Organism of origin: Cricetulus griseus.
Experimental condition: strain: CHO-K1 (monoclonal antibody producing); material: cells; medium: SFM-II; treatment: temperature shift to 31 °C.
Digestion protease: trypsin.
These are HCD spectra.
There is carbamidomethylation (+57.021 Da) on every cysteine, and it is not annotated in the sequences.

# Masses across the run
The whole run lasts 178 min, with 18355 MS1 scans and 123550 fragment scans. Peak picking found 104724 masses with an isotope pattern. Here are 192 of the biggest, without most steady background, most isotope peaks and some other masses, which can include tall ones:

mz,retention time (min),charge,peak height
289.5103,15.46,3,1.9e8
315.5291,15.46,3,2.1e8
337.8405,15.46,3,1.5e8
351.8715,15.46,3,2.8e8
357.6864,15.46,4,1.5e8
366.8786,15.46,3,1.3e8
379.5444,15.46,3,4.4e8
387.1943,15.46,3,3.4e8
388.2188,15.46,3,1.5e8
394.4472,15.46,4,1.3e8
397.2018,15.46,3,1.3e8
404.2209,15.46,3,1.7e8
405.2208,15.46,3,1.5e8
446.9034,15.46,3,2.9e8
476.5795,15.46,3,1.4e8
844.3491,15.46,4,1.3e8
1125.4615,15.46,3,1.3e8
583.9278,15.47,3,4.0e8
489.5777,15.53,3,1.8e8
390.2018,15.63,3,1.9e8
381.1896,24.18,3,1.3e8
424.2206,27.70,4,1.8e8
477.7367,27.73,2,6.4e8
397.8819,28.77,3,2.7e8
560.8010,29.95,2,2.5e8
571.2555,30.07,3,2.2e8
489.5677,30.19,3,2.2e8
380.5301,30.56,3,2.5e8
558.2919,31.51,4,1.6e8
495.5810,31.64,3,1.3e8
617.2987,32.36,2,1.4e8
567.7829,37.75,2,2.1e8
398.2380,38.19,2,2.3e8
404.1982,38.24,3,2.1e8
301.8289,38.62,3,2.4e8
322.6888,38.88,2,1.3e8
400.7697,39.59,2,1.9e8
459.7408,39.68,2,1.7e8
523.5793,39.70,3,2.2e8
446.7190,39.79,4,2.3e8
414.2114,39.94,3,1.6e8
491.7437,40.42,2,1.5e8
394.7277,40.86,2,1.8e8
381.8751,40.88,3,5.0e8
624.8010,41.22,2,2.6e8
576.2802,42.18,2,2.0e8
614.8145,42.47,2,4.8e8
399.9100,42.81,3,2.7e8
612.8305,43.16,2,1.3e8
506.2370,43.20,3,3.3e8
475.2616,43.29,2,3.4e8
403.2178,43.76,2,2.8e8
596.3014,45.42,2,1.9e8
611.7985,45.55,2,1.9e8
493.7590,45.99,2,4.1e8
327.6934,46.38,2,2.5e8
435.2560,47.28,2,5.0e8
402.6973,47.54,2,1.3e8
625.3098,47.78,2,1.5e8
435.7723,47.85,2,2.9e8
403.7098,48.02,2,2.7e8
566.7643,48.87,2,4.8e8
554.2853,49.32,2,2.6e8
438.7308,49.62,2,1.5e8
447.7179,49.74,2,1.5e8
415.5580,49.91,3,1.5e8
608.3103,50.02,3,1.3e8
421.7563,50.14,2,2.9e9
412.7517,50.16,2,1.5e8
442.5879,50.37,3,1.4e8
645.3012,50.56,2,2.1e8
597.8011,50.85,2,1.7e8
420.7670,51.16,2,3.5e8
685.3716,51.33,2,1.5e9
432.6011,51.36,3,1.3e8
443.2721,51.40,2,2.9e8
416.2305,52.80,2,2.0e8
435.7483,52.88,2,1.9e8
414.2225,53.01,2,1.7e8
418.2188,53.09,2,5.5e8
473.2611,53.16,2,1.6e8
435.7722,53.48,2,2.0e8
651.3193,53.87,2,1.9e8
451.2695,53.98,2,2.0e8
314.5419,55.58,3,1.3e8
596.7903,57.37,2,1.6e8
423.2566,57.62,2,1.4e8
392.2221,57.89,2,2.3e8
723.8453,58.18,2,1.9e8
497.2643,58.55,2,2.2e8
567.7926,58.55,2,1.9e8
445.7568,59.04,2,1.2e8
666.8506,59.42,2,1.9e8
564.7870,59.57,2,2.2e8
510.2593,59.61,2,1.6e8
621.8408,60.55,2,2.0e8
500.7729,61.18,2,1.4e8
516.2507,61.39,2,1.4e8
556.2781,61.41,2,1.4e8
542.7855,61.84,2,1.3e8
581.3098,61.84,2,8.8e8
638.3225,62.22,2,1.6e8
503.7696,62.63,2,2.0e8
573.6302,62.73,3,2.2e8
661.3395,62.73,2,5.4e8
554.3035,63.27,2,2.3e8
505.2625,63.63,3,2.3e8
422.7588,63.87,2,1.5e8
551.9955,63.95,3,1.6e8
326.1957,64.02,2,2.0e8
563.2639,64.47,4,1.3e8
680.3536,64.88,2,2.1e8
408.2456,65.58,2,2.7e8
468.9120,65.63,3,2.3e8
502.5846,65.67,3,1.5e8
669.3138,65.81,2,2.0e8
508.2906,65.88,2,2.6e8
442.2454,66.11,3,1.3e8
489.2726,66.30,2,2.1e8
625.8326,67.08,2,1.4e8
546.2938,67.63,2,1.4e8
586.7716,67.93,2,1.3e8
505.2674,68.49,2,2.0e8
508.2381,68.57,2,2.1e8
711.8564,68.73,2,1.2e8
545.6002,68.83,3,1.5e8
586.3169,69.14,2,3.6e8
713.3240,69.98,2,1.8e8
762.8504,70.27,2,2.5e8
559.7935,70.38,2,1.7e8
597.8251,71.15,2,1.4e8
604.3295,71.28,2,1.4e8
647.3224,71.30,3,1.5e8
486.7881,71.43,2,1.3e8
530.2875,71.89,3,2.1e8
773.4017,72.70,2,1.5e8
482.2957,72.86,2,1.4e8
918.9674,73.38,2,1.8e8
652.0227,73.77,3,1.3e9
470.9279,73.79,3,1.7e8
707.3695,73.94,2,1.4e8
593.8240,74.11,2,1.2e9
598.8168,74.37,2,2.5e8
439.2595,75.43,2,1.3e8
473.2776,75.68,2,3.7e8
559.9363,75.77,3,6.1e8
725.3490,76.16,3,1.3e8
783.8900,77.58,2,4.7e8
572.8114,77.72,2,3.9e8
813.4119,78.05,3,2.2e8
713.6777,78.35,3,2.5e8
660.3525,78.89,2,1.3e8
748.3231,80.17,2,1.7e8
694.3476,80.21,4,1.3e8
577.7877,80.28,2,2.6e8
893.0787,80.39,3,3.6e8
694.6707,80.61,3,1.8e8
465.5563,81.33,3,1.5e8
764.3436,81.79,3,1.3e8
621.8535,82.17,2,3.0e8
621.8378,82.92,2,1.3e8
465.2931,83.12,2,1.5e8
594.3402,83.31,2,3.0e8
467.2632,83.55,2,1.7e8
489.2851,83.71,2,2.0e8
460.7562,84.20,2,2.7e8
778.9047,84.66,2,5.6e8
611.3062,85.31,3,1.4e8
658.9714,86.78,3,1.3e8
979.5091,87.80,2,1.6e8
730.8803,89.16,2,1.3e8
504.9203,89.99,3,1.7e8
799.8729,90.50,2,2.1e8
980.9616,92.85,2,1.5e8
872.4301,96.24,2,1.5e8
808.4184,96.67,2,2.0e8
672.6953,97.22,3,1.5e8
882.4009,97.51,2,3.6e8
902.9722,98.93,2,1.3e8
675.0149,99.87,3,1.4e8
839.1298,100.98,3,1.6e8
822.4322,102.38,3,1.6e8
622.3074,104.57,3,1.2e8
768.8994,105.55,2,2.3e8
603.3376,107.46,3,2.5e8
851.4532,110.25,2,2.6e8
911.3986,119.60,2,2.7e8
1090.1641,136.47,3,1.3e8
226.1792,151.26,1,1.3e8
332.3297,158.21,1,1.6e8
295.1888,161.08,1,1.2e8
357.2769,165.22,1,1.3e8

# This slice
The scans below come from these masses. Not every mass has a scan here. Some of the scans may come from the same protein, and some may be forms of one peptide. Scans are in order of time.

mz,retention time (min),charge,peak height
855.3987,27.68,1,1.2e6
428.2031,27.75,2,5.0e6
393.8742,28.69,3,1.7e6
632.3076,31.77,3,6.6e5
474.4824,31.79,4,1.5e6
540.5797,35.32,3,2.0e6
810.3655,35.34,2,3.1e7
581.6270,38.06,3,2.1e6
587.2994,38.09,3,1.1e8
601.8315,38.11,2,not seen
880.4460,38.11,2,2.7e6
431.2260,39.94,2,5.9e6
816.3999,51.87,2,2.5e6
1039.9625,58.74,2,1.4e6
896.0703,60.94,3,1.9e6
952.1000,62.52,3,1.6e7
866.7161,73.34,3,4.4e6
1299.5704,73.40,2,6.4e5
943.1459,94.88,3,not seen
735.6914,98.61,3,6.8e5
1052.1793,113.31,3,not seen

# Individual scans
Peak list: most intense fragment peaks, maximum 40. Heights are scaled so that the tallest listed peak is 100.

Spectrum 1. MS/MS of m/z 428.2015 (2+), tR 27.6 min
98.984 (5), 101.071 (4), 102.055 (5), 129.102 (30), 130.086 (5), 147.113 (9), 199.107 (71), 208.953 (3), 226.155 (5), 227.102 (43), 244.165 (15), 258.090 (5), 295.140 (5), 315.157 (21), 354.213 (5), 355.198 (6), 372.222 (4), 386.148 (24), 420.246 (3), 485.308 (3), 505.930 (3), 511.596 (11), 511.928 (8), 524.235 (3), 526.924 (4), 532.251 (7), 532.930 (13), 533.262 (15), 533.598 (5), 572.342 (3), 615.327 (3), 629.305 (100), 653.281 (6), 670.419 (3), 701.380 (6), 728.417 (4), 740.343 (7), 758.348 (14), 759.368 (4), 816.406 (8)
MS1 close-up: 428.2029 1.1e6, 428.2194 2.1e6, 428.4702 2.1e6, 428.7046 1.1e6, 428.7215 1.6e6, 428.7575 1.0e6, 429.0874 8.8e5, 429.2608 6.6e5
Assignment: PEPCQPK
Certainty: 99%
Runners-up: none in contention
Protein: Cornifin alpha (LOC100760951, A0A8C2LP27)
Annotated peaks: Imm-Q (101.071); Imm-E (102.055); y1-H2O (129.102); y1-NH3 (130.086); y1 (147.113); a2 (199.107); y2-H2O (226.155); b2 (227.102); y2 (244.165); int(PC) (258.090); y5++ (315.157); y3-H2O (354.213); y3-NH3 (355.198); y3 (372.222); int(PCQ) (386.148); y4 (532.251); y5 (629.305); y6-H2O (740.343); y6 (758.348)

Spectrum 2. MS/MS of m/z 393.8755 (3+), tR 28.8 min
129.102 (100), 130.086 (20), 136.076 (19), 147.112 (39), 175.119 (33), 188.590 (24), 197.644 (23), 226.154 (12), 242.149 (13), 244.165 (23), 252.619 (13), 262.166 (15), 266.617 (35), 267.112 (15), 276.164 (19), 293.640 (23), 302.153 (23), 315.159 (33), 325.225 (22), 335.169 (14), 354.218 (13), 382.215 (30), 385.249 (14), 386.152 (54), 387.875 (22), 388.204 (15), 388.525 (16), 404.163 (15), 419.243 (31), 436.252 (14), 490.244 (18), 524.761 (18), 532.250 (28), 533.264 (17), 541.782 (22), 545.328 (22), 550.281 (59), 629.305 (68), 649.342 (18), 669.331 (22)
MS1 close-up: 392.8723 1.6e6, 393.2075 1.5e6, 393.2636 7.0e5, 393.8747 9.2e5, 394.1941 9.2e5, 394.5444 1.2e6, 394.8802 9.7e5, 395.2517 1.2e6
Relative to scan 1, the neutral mass is about 324.22 Da heavier. Shared peaks include that scan's y1, y2, y4, y5 and y5++.
Assignment: PKVPEPCQPK
Certainty: 99%
Runners-up: none in contention
Protein: Cornifin alpha (LOC100760951, A0A8C2LP27)
Annotated peaks: y1-H2O (129.102); y1-NH3 (130.086); y1 (147.112); b2 (226.154); y2 (244.165); b5++ (276.164); y5++ (315.159); b3 (325.225); precursor-H2O+++ (387.875); precursor-NH3+++ (388.204); y4 (532.250); y9-NH3++ (533.264); y9++ (541.782); y5 (629.305)

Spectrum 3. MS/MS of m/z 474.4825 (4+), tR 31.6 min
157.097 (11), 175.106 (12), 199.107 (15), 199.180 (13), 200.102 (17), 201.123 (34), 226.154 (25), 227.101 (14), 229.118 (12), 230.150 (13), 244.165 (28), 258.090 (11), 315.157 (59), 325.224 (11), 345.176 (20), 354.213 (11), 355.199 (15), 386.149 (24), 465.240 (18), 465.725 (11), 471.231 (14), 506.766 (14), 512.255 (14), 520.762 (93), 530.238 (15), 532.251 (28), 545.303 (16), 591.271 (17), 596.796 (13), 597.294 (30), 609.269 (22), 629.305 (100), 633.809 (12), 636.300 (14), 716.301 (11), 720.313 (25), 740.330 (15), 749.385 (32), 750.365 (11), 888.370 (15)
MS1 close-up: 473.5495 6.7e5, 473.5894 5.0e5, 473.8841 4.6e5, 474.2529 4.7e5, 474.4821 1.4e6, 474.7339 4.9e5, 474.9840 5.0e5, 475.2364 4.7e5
Relative to scan 2, the neutral mass is about 715.30 Da heavier. The peaks in common include that scan's y2, y4, y5 and y5++. Shifted by that mass, divided by the ion's charge: that scan's b5++ to 633.809 (b11++ here).
Assignment: TKDPCNPKVPEPCQPK
Certainty: 99%
Runners-up: none in contention
Protein: Cornifin alpha (LOC100760951, A0A8C2LP27)
Annotated peaks: int(PE-CO) (199.107); y2-H2O (226.154); int(PE) (227.101); b2 (230.150); y2 (244.165); int(PC) (258.090); y5++ (315.157); int(PKV) (325.224); b3 (345.176); y3-H2O (354.213); y3-NH3 (355.199); int(PCQ) (386.149); b8++ (471.231); b9++ (520.762); y4 (532.251); y5 (629.305); b11++ (633.809); b6 (716.301); y6-H2O (740.330)

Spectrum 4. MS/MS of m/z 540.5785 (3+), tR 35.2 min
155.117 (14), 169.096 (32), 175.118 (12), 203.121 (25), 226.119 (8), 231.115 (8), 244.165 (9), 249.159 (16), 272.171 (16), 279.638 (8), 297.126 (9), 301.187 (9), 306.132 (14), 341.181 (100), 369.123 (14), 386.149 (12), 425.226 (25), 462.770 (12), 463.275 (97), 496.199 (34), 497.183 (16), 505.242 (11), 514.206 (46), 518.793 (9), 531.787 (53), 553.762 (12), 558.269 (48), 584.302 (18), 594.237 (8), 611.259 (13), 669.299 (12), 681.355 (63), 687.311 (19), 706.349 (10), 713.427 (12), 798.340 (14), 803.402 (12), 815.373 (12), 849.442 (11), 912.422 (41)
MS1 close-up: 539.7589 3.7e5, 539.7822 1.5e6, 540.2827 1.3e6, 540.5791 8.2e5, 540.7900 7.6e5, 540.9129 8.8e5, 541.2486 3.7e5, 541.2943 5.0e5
Assignment: QPCQPPPQEPCGPK
Certainty: 99%
Runners-up: none in contention
Protein: Cornifin alpha (LOC100760951, A0A8C2LP27)
Annotated peaks: b2 (226.119); y4++ (231.115); y2 (244.165); y5++ (279.638); y3 (301.187); b3-NH3 (369.123); b3 (386.149); b4-H2O (496.199); b4-NH3 (497.183); y9++ (505.242); b4 (514.206); y10++ (553.762); y5 (558.269); b5-NH3 (594.237); b5 (611.259); y6-H2O (669.299); y6 (687.311); y7-NH3 (798.340); y7 (815.373); y8 (912.422)

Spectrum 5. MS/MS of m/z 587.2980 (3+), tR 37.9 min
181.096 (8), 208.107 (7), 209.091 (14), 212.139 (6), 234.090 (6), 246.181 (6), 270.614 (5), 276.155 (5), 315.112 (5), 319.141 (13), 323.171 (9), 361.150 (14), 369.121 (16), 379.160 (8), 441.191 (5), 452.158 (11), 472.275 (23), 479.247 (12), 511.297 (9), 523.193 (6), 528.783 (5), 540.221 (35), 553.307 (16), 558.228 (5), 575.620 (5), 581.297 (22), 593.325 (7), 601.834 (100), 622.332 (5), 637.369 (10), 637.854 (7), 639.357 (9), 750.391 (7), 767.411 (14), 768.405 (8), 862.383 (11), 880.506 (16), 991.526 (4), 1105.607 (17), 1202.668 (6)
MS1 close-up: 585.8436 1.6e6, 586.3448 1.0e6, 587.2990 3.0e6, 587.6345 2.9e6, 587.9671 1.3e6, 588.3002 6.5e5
Assignment: QPCTAPPQLQQHQVK
Certainty: 99%
Runners-up: none in contention
Protein: Cornifin alpha (LOC100760951, A0A8C2LP27)
Annotated peaks: b2-H2O (208.107); b2-NH3 (209.091); y2 (246.181); int(PPQ) (323.171); b3-NH3 (369.121); y4 (511.297); b5-H2O (540.221); y9++ (553.307); b5 (558.228); precursor-H2O+++ (581.297); y10-NH3++ (593.325); y10++ (601.834); y5-NH3 (622.332); y5 (639.357); y6-NH3 (750.391); y6 (767.411); b8-H2O (862.383); y7 (880.506); y8-NH3 (991.526); y9 (1105.607); y10 (1202.668)

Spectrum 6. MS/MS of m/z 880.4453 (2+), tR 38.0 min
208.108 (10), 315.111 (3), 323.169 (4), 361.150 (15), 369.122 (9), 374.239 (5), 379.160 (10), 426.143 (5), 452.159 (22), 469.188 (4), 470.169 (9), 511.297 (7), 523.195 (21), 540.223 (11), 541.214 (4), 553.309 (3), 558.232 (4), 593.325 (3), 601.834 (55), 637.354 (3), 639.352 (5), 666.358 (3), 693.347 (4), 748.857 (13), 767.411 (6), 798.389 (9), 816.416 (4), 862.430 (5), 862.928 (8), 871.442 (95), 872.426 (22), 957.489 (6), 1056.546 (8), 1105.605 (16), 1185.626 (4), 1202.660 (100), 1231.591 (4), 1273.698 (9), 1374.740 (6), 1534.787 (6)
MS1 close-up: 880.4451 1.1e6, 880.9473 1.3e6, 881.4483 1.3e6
The same neutral mass as scan 5, at another charge and at about the same time. Shared peaks include scan 5's b5, y4, y5, y6, y9, y9++, y10 and y10++.
Assignment: QPCTAPPQLQQHQVK
Certainty: 99%
Runners-up: none in contention
Protein: Cornifin alpha (LOC100760951, A0A8C2LP27)
Annotated peaks: b2-H2O (208.108); int(PPQ) (323.169); b3-NH3 (369.122); y3 (374.239); b4-H2O (469.188); b4-NH3 (470.169); y4 (511.297); b5-H2O (540.223); y9++ (553.309); b5 (558.232); y10-NH3++ (593.325); y10++ (601.834); y11++ (637.354); y5 (639.352); b13-H2O++ (748.857); y6 (767.411); b14-H2O++ (798.389); y14++ (816.416); precursor-H2O++ (871.442); y9 (1105.605); y10-NH3 (1185.626); y10 (1202.660); b11-H2O (1231.591); y11 (1273.698); y12 (1374.740); y13 (1534.787)

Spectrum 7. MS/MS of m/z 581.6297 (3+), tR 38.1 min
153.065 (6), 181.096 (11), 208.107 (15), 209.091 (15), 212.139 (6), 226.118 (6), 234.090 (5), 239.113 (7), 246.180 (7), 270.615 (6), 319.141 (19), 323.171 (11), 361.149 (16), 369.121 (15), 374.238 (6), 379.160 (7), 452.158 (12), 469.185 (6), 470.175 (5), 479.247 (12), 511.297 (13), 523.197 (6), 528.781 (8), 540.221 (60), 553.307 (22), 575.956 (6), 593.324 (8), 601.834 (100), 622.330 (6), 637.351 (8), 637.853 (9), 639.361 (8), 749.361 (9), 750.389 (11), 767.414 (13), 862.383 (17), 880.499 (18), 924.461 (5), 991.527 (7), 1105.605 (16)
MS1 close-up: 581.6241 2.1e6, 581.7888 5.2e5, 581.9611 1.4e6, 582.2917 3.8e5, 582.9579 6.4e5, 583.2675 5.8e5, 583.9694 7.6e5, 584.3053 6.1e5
Relative to scan 5, the neutral mass is about 17.00 Da lighter. Recurring here: scan 5's y2, y4, y5, y6, y7, y9, y9++ and y10++.
Assignment: [-17.0265]-QPCTAPPQLQQHQVK
Certainty: 90%
Runners-up: none in contention
Protein: Cornifin alpha (LOC100760951, A0A8C2LP27)
Annotated peaks: a2 (181.096); b2 (209.091); int(PQ) (226.118); y2 (246.180); int(PPQ) (323.171); b3 (369.121); y3 (374.238); b4-H2O (452.158); y4 (511.297); b5-H2O (523.197); y9++ (553.307); y10-NH3++ (593.324); y10++ (601.834); y5-NH3 (622.330); y11++ (637.351); y11++ M+1 (637.853); y5 (639.361); y6-NH3 (750.389); y6 (767.414); y7 (880.499); y8-NH3 (991.527); y9 (1105.605)

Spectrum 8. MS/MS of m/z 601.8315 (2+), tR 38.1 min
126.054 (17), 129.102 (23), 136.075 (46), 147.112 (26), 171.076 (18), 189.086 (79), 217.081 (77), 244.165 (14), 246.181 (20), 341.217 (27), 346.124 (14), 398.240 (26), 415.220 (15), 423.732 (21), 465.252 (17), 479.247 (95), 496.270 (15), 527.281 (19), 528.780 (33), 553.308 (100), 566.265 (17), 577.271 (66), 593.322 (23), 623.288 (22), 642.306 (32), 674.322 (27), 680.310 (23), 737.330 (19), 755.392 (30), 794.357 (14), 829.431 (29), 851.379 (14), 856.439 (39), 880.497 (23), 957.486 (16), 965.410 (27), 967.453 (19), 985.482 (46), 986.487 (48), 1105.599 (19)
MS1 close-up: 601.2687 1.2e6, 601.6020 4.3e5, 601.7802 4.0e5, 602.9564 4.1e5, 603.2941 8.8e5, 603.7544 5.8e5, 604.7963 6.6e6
Against scan 5, this peptide measures about 557.22 Da lighter. The peaks in common include that scan's y2, y7, y9 and y9++.
Assignment: PPQLQQHQVK
Certainty: 95%
Runners-up: none in contention
Protein: Cornifin alpha (LOC100760951, A0A8C2LP27)
Annotated peaks: y1-H2O (129.102); y1 (147.112); y2 (246.181); b7++ (415.220); b8++ (479.247); y8-NH3++ (496.270); b9++ (528.780); y9++ (553.308); precursor-NH3++ (593.322); b7 (829.431); y7 (880.497); b8 (957.486); y9 (1105.599)

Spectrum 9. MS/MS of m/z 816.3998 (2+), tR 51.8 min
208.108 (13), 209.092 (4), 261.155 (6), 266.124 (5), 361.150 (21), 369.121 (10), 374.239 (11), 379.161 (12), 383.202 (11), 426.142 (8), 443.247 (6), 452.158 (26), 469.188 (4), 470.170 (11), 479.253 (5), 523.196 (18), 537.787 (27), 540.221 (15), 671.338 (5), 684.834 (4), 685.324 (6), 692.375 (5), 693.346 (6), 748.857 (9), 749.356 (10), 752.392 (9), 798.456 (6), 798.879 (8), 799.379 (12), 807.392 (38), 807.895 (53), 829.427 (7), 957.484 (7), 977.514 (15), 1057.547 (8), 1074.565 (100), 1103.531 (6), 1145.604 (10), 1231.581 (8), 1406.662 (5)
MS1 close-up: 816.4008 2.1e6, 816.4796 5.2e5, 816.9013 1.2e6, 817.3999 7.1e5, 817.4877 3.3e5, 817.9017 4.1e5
Compared with scan 5, the neutral mass is about 128.09 Da lighter. Moved by the same mass, divided by the ion's charge: scan 5's y4 to 383.202 (y3 here), y9 to 977.514 (y8 here), y10 to 1074.565 (y9 here), y10++ to 537.787 (y9++ here).
Assignment: QPCTAPPQLQQHQV
Certainty: 90%
Runners-up: none in contention
Protein: Cornifin alpha (LOC100760951, A0A8C2LP27)
Annotated peaks: b2-H2O (208.108); b2-NH3 (209.092); int(QH) (266.124); b3-NH3 (369.121); y3 (383.202); b4-H2O (469.188); b4-NH3 (470.170); y9++ (537.787); b5-H2O (540.221); b12-NH3++ (685.324); int(PPQLQQ) (692.375); b13-H2O++ (748.857); b13-H2O++ M+1 (749.356); precursor-H2O++ (807.392); precursor-H2O++ M+1 (807.895); y8 (977.514); y9-NH3 (1057.547); y9 (1074.565); b10-H2O (1103.531); y10 (1145.604); b11-H2O (1231.581)

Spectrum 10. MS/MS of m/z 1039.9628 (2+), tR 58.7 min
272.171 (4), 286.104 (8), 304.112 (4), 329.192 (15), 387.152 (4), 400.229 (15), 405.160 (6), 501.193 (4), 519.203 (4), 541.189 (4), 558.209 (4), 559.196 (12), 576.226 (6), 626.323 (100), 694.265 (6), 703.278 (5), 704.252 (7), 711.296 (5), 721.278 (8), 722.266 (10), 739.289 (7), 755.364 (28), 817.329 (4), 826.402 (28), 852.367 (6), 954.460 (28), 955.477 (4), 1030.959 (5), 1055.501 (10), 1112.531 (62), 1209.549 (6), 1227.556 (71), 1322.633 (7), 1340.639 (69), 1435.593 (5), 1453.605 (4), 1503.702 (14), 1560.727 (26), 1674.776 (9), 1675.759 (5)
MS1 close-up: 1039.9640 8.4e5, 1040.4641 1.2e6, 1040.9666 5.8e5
Assignment: SSETNGYLDGTQAEPEAGPR
Certainty: 99%
Runners-up: none in contention
Protein: Amino acid transporter (I79_003849, G3H125)
Annotated peaks: y2 (272.171); b3-H2O (286.104); b3 (304.112); y3 (329.192); b4-H2O (387.152); y4 (400.229); b4 (405.160); b5-H2O (501.193); b5 (519.203); b6-H2O (558.209); b6-NH3 (559.196); b6 (576.226); y6 (626.323); a7 (711.296); b7-H2O (721.278); b7-NH3 (722.266); b7 (739.289); y7 (755.364); y8 (826.402); b8 (852.367); y9 (954.460); precursor-H2O++ (1030.959); y10 (1055.501); y11 (1112.531); y12-H2O (1209.549); y12 (1227.556); y13-H2O (1322.633); y13 (1340.639); b14-H2O (1435.593); b14 (1453.605); y14 (1503.702); y15 (1560.727); y16 (1674.776)

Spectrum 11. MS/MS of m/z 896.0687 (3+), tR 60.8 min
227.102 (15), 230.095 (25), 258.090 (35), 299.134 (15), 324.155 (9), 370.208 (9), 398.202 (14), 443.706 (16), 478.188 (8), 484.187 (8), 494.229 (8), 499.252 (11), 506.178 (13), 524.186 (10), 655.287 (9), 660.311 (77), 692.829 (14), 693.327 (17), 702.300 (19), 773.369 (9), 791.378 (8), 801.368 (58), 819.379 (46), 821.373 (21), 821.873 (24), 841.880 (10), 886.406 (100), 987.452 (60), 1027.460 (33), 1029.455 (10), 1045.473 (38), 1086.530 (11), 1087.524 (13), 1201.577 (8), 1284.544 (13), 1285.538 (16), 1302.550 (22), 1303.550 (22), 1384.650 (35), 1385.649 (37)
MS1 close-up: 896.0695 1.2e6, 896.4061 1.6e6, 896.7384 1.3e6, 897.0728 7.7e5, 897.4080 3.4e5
Assignment: EPCHPVVPEPCPSNVTPEPCQQK
Certainty: 90%
Runners-up: none in contention
Protein: Cornifin alpha (LOC100760951, A0A8C2LP27)
Annotated peaks: b2 (227.102); int(PC-CO) (230.095); int(PC) (258.090); int(PSN) (299.134); int(PEP) (324.155); int(PSNV) (398.202); y7++ (443.706); int(PEPC) (484.187); y8++ (494.229); int(PSNVT) (499.252); b4-H2O (506.178); b4 (524.186); int(PCPSNV) (655.287); y5 (660.311); y12++ (692.829); y12++ M+1 (693.327); b6-H2O (702.300); b7-H2O (801.368); b7 (819.379); y14++ (821.373); y14++ M+1 (821.873); y7 (886.406); y8 (987.452); b9-H2O (1027.460); b9 (1045.473); y9 (1086.530); b11-H2O (1284.544); b11-H2O M+1 (1285.538); b11 (1302.550); b11 M+1 (1303.550); y12 (1384.650); y12 M+1 (1385.649)

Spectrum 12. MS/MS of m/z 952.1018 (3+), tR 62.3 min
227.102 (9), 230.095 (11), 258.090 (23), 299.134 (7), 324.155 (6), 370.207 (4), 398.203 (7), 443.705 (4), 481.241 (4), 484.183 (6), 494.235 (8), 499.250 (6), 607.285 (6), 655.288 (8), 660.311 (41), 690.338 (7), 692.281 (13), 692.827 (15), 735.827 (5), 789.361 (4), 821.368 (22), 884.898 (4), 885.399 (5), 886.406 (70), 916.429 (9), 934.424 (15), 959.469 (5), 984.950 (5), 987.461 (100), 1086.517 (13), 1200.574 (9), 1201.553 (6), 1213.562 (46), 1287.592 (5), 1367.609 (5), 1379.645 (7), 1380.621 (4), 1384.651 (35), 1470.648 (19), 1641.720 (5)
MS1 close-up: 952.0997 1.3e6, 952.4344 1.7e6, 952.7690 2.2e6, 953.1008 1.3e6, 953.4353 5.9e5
Relative to scan 11, this peptide measures about 168.10 Da heavier. The peaks in common include that scan's y5, y7, y7++, y9, y12, y12++ and y14++. Moved by the same mass: that scan's b4 to 692.281 (b6 here), b7 to 987.461 (b9 here), b9 to 1213.562 (b11 here), b11 to 1470.648 (b13 here).
Assignment: APEPCHPVVPEPCPSNVTPEPCQQK
Certainty: 90%
Runners-up: none in contention
Protein: Cornifin alpha (LOC100760951, A0A8C2LP27)
Annotated peaks: int(PE) (227.102); int(PC-CO) (230.095); int(PC) (258.090); int(PSN) (299.134); int(PEP) (324.155); int(PSNV) (398.203); y7++ (443.705); int(PEPC) (484.183); b9++ (494.235); int(PSNVT) (499.250); b11++ (607.285); int(PCPSNV) (655.288); y5 (660.311); int(PCHPVV) (690.338); b6 (692.281); y12++ (692.827); b13++ (735.827); y6 (789.361); y14++ (821.368); b16++ (884.898); b16++ M+1 (885.399); y7 (886.406); b17++ (934.424); a9 (959.469); b18++ (984.950); b9 (987.461); y9 (1086.517); y10 (1200.574); b11 (1213.562); y11 (1287.592); y12-NH3 (1367.609); y12 (1384.651); b13 (1470.648); y14 (1641.720)

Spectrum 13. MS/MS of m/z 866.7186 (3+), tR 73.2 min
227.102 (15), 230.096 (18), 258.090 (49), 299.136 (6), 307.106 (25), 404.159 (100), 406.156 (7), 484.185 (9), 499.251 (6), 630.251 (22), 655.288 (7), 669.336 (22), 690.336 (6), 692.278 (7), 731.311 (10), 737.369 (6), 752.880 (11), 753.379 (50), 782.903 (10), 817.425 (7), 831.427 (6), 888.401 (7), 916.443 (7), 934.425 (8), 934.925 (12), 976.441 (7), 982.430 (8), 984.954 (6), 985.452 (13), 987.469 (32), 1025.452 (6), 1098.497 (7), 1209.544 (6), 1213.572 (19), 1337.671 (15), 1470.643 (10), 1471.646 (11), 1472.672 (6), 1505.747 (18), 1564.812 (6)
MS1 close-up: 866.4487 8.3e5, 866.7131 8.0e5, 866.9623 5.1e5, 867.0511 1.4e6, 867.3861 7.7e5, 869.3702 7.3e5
Relative to scan 12, this peptide measures about 256.15 Da lighter. Recurring here: scan 12's b6, b9, b11, b13, b17++ and b18++. Shifted by that mass: scan 12's y5 to 404.159 (y3 here), y7 to 630.251 (y5 here).
Assignment: APEPCHPVVPEPCPSNVTPEPCQ
Certainty: 90%
Runners-up: none in contention
Protein: Cornifin alpha (LOC100760951, A0A8C2LP27)
Annotated peaks: int(PE) (227.102); int(PC-CO) (230.096); int(PC) (258.090); int(PSN) (299.136); y2 (307.106); y3 (404.159); int(PEPC) (484.185); int(PSNVT) (499.251); y5 (630.251); int(PCPSNV) (655.288); int(PCHPVV) (690.336); b6 (692.278); y6 (731.311); b8 (888.401); b17++ (934.425); b17++ M+1 (934.925); b18-NH3++ (976.441); b18++ (984.954); b18++ M+1 (985.452); b9 (987.469); b11 (1213.572); b13 (1470.643); b13 M+1 (1471.646)

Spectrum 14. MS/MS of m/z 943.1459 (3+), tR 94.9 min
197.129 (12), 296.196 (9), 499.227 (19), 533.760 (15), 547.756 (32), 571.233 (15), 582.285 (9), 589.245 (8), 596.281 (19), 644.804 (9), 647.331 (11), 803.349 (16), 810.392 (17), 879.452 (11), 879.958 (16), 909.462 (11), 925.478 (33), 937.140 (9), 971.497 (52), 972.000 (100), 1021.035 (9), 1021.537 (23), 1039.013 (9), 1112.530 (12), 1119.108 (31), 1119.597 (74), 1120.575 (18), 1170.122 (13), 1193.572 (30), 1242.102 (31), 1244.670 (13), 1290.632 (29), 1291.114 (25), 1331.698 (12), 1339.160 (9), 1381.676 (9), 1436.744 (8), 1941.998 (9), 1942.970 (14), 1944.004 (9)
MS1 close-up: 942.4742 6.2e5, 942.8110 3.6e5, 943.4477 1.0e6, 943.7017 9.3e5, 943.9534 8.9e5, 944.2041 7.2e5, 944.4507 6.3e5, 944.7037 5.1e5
Assignment: no confident match

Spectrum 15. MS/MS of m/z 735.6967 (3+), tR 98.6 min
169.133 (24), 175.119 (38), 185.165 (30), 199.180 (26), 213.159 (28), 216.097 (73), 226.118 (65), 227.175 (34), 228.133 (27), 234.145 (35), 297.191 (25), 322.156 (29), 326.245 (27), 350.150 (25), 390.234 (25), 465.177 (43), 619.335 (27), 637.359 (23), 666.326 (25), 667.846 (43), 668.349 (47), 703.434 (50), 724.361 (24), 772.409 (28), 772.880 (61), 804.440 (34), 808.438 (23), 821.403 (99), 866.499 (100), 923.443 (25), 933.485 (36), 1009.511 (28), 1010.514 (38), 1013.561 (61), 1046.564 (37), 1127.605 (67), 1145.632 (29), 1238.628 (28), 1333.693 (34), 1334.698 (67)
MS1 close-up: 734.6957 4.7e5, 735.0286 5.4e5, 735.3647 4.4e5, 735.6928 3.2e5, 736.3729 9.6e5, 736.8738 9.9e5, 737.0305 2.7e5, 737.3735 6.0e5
Assignment: no reliable match

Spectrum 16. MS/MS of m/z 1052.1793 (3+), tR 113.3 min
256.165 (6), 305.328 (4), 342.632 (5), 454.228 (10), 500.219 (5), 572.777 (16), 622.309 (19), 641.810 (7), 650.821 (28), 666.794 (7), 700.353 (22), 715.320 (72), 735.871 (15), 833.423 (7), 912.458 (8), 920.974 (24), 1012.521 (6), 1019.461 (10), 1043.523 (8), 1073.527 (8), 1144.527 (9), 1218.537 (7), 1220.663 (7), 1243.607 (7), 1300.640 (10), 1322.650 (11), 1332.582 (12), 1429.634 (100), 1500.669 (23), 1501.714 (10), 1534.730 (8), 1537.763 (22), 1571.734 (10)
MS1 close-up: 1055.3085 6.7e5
Assignment: QNAVTDLTTEAVGVAIAAPPSEGEANAELCR
Certainty: 90%
Runners-up: none in contention
Protein: Putative UPF0235 protein C15orf40 like protein (H671_3g8773, A0A061IC18)
Annotated peaks: int(VGV) (256.165); y12++ (666.794); y13++ (715.320); y9 (1019.461); b10 (1073.527); b11 (1144.527); b12 (1243.607); b13 (1300.640); y12 (1332.582); y13 (1429.634); y14 (1500.669); y15 (1571.734)

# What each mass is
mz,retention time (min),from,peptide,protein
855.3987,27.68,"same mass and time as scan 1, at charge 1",PEPCQPK,Cornifin alpha (A0A8C2LP27)
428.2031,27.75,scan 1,PEPCQPK,Cornifin alpha (A0A8C2LP27)
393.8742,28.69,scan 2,PKVPEPCQPK,Cornifin alpha (A0A8C2LP27)
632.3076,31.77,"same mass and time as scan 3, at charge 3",TKDPCNPKVPEPCQPK,Cornifin alpha (A0A8C2LP27)
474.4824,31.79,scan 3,TKDPCNPKVPEPCQPK,Cornifin alpha (A0A8C2LP27)
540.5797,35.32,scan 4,QPCQPPPQEPCGPK,Cornifin alpha (A0A8C2LP27)
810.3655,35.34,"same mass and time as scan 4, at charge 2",QPCQPPPQEPCGPK,Cornifin alpha (A0A8C2LP27)
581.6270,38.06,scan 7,[-17.0265]-QPCTAPPQLQQHQVK,Cornifin alpha (A0A8C2LP27)
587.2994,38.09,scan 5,QPCTAPPQLQQHQVK,Cornifin alpha (A0A8C2LP27)
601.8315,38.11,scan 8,PPQLQQHQVK,Cornifin alpha (A0A8C2LP27)
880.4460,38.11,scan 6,QPCTAPPQLQQHQVK,Cornifin alpha (A0A8C2LP27)
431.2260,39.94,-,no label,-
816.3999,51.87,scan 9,QPCTAPPQLQQHQV,Cornifin alpha (A0A8C2LP27)
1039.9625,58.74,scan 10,SSETNGYLDGTQAEPEAGPR,Amino acid transporter (G3H125)
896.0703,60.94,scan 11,EPCHPVVPEPCPSNVTPEPCQQK,Cornifin alpha (A0A8C2LP27)
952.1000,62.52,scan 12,APEPCHPVVPEPCPSNVTPEPCQQK,Cornifin alpha (A0A8C2LP27)
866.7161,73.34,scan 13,APEPCHPVVPEPCPSNVTPEPCQ,Cornifin alpha (A0A8C2LP27)
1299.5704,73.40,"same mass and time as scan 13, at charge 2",APEPCHPVVPEPCPSNVTPEPCQ,Cornifin alpha (A0A8C2LP27)
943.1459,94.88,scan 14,no label,-
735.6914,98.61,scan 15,no label,-
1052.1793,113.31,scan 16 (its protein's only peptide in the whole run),QNAVTDLTTEAVGVAIAAPPSEGEANAELCR,Putative UPF0235 protein C15orf40 like protein (A0A061IC18) (rests on one peptide)

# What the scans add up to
- Scans 1, 2, 3, 4, 5, 6, 7, 8, 9, 11, 12 and 13: 10 peptides of Cornifin alpha (LOC100760951, A0A8C2LP27). These scans cover residues 8-52 and 101-125 of its 129 residues.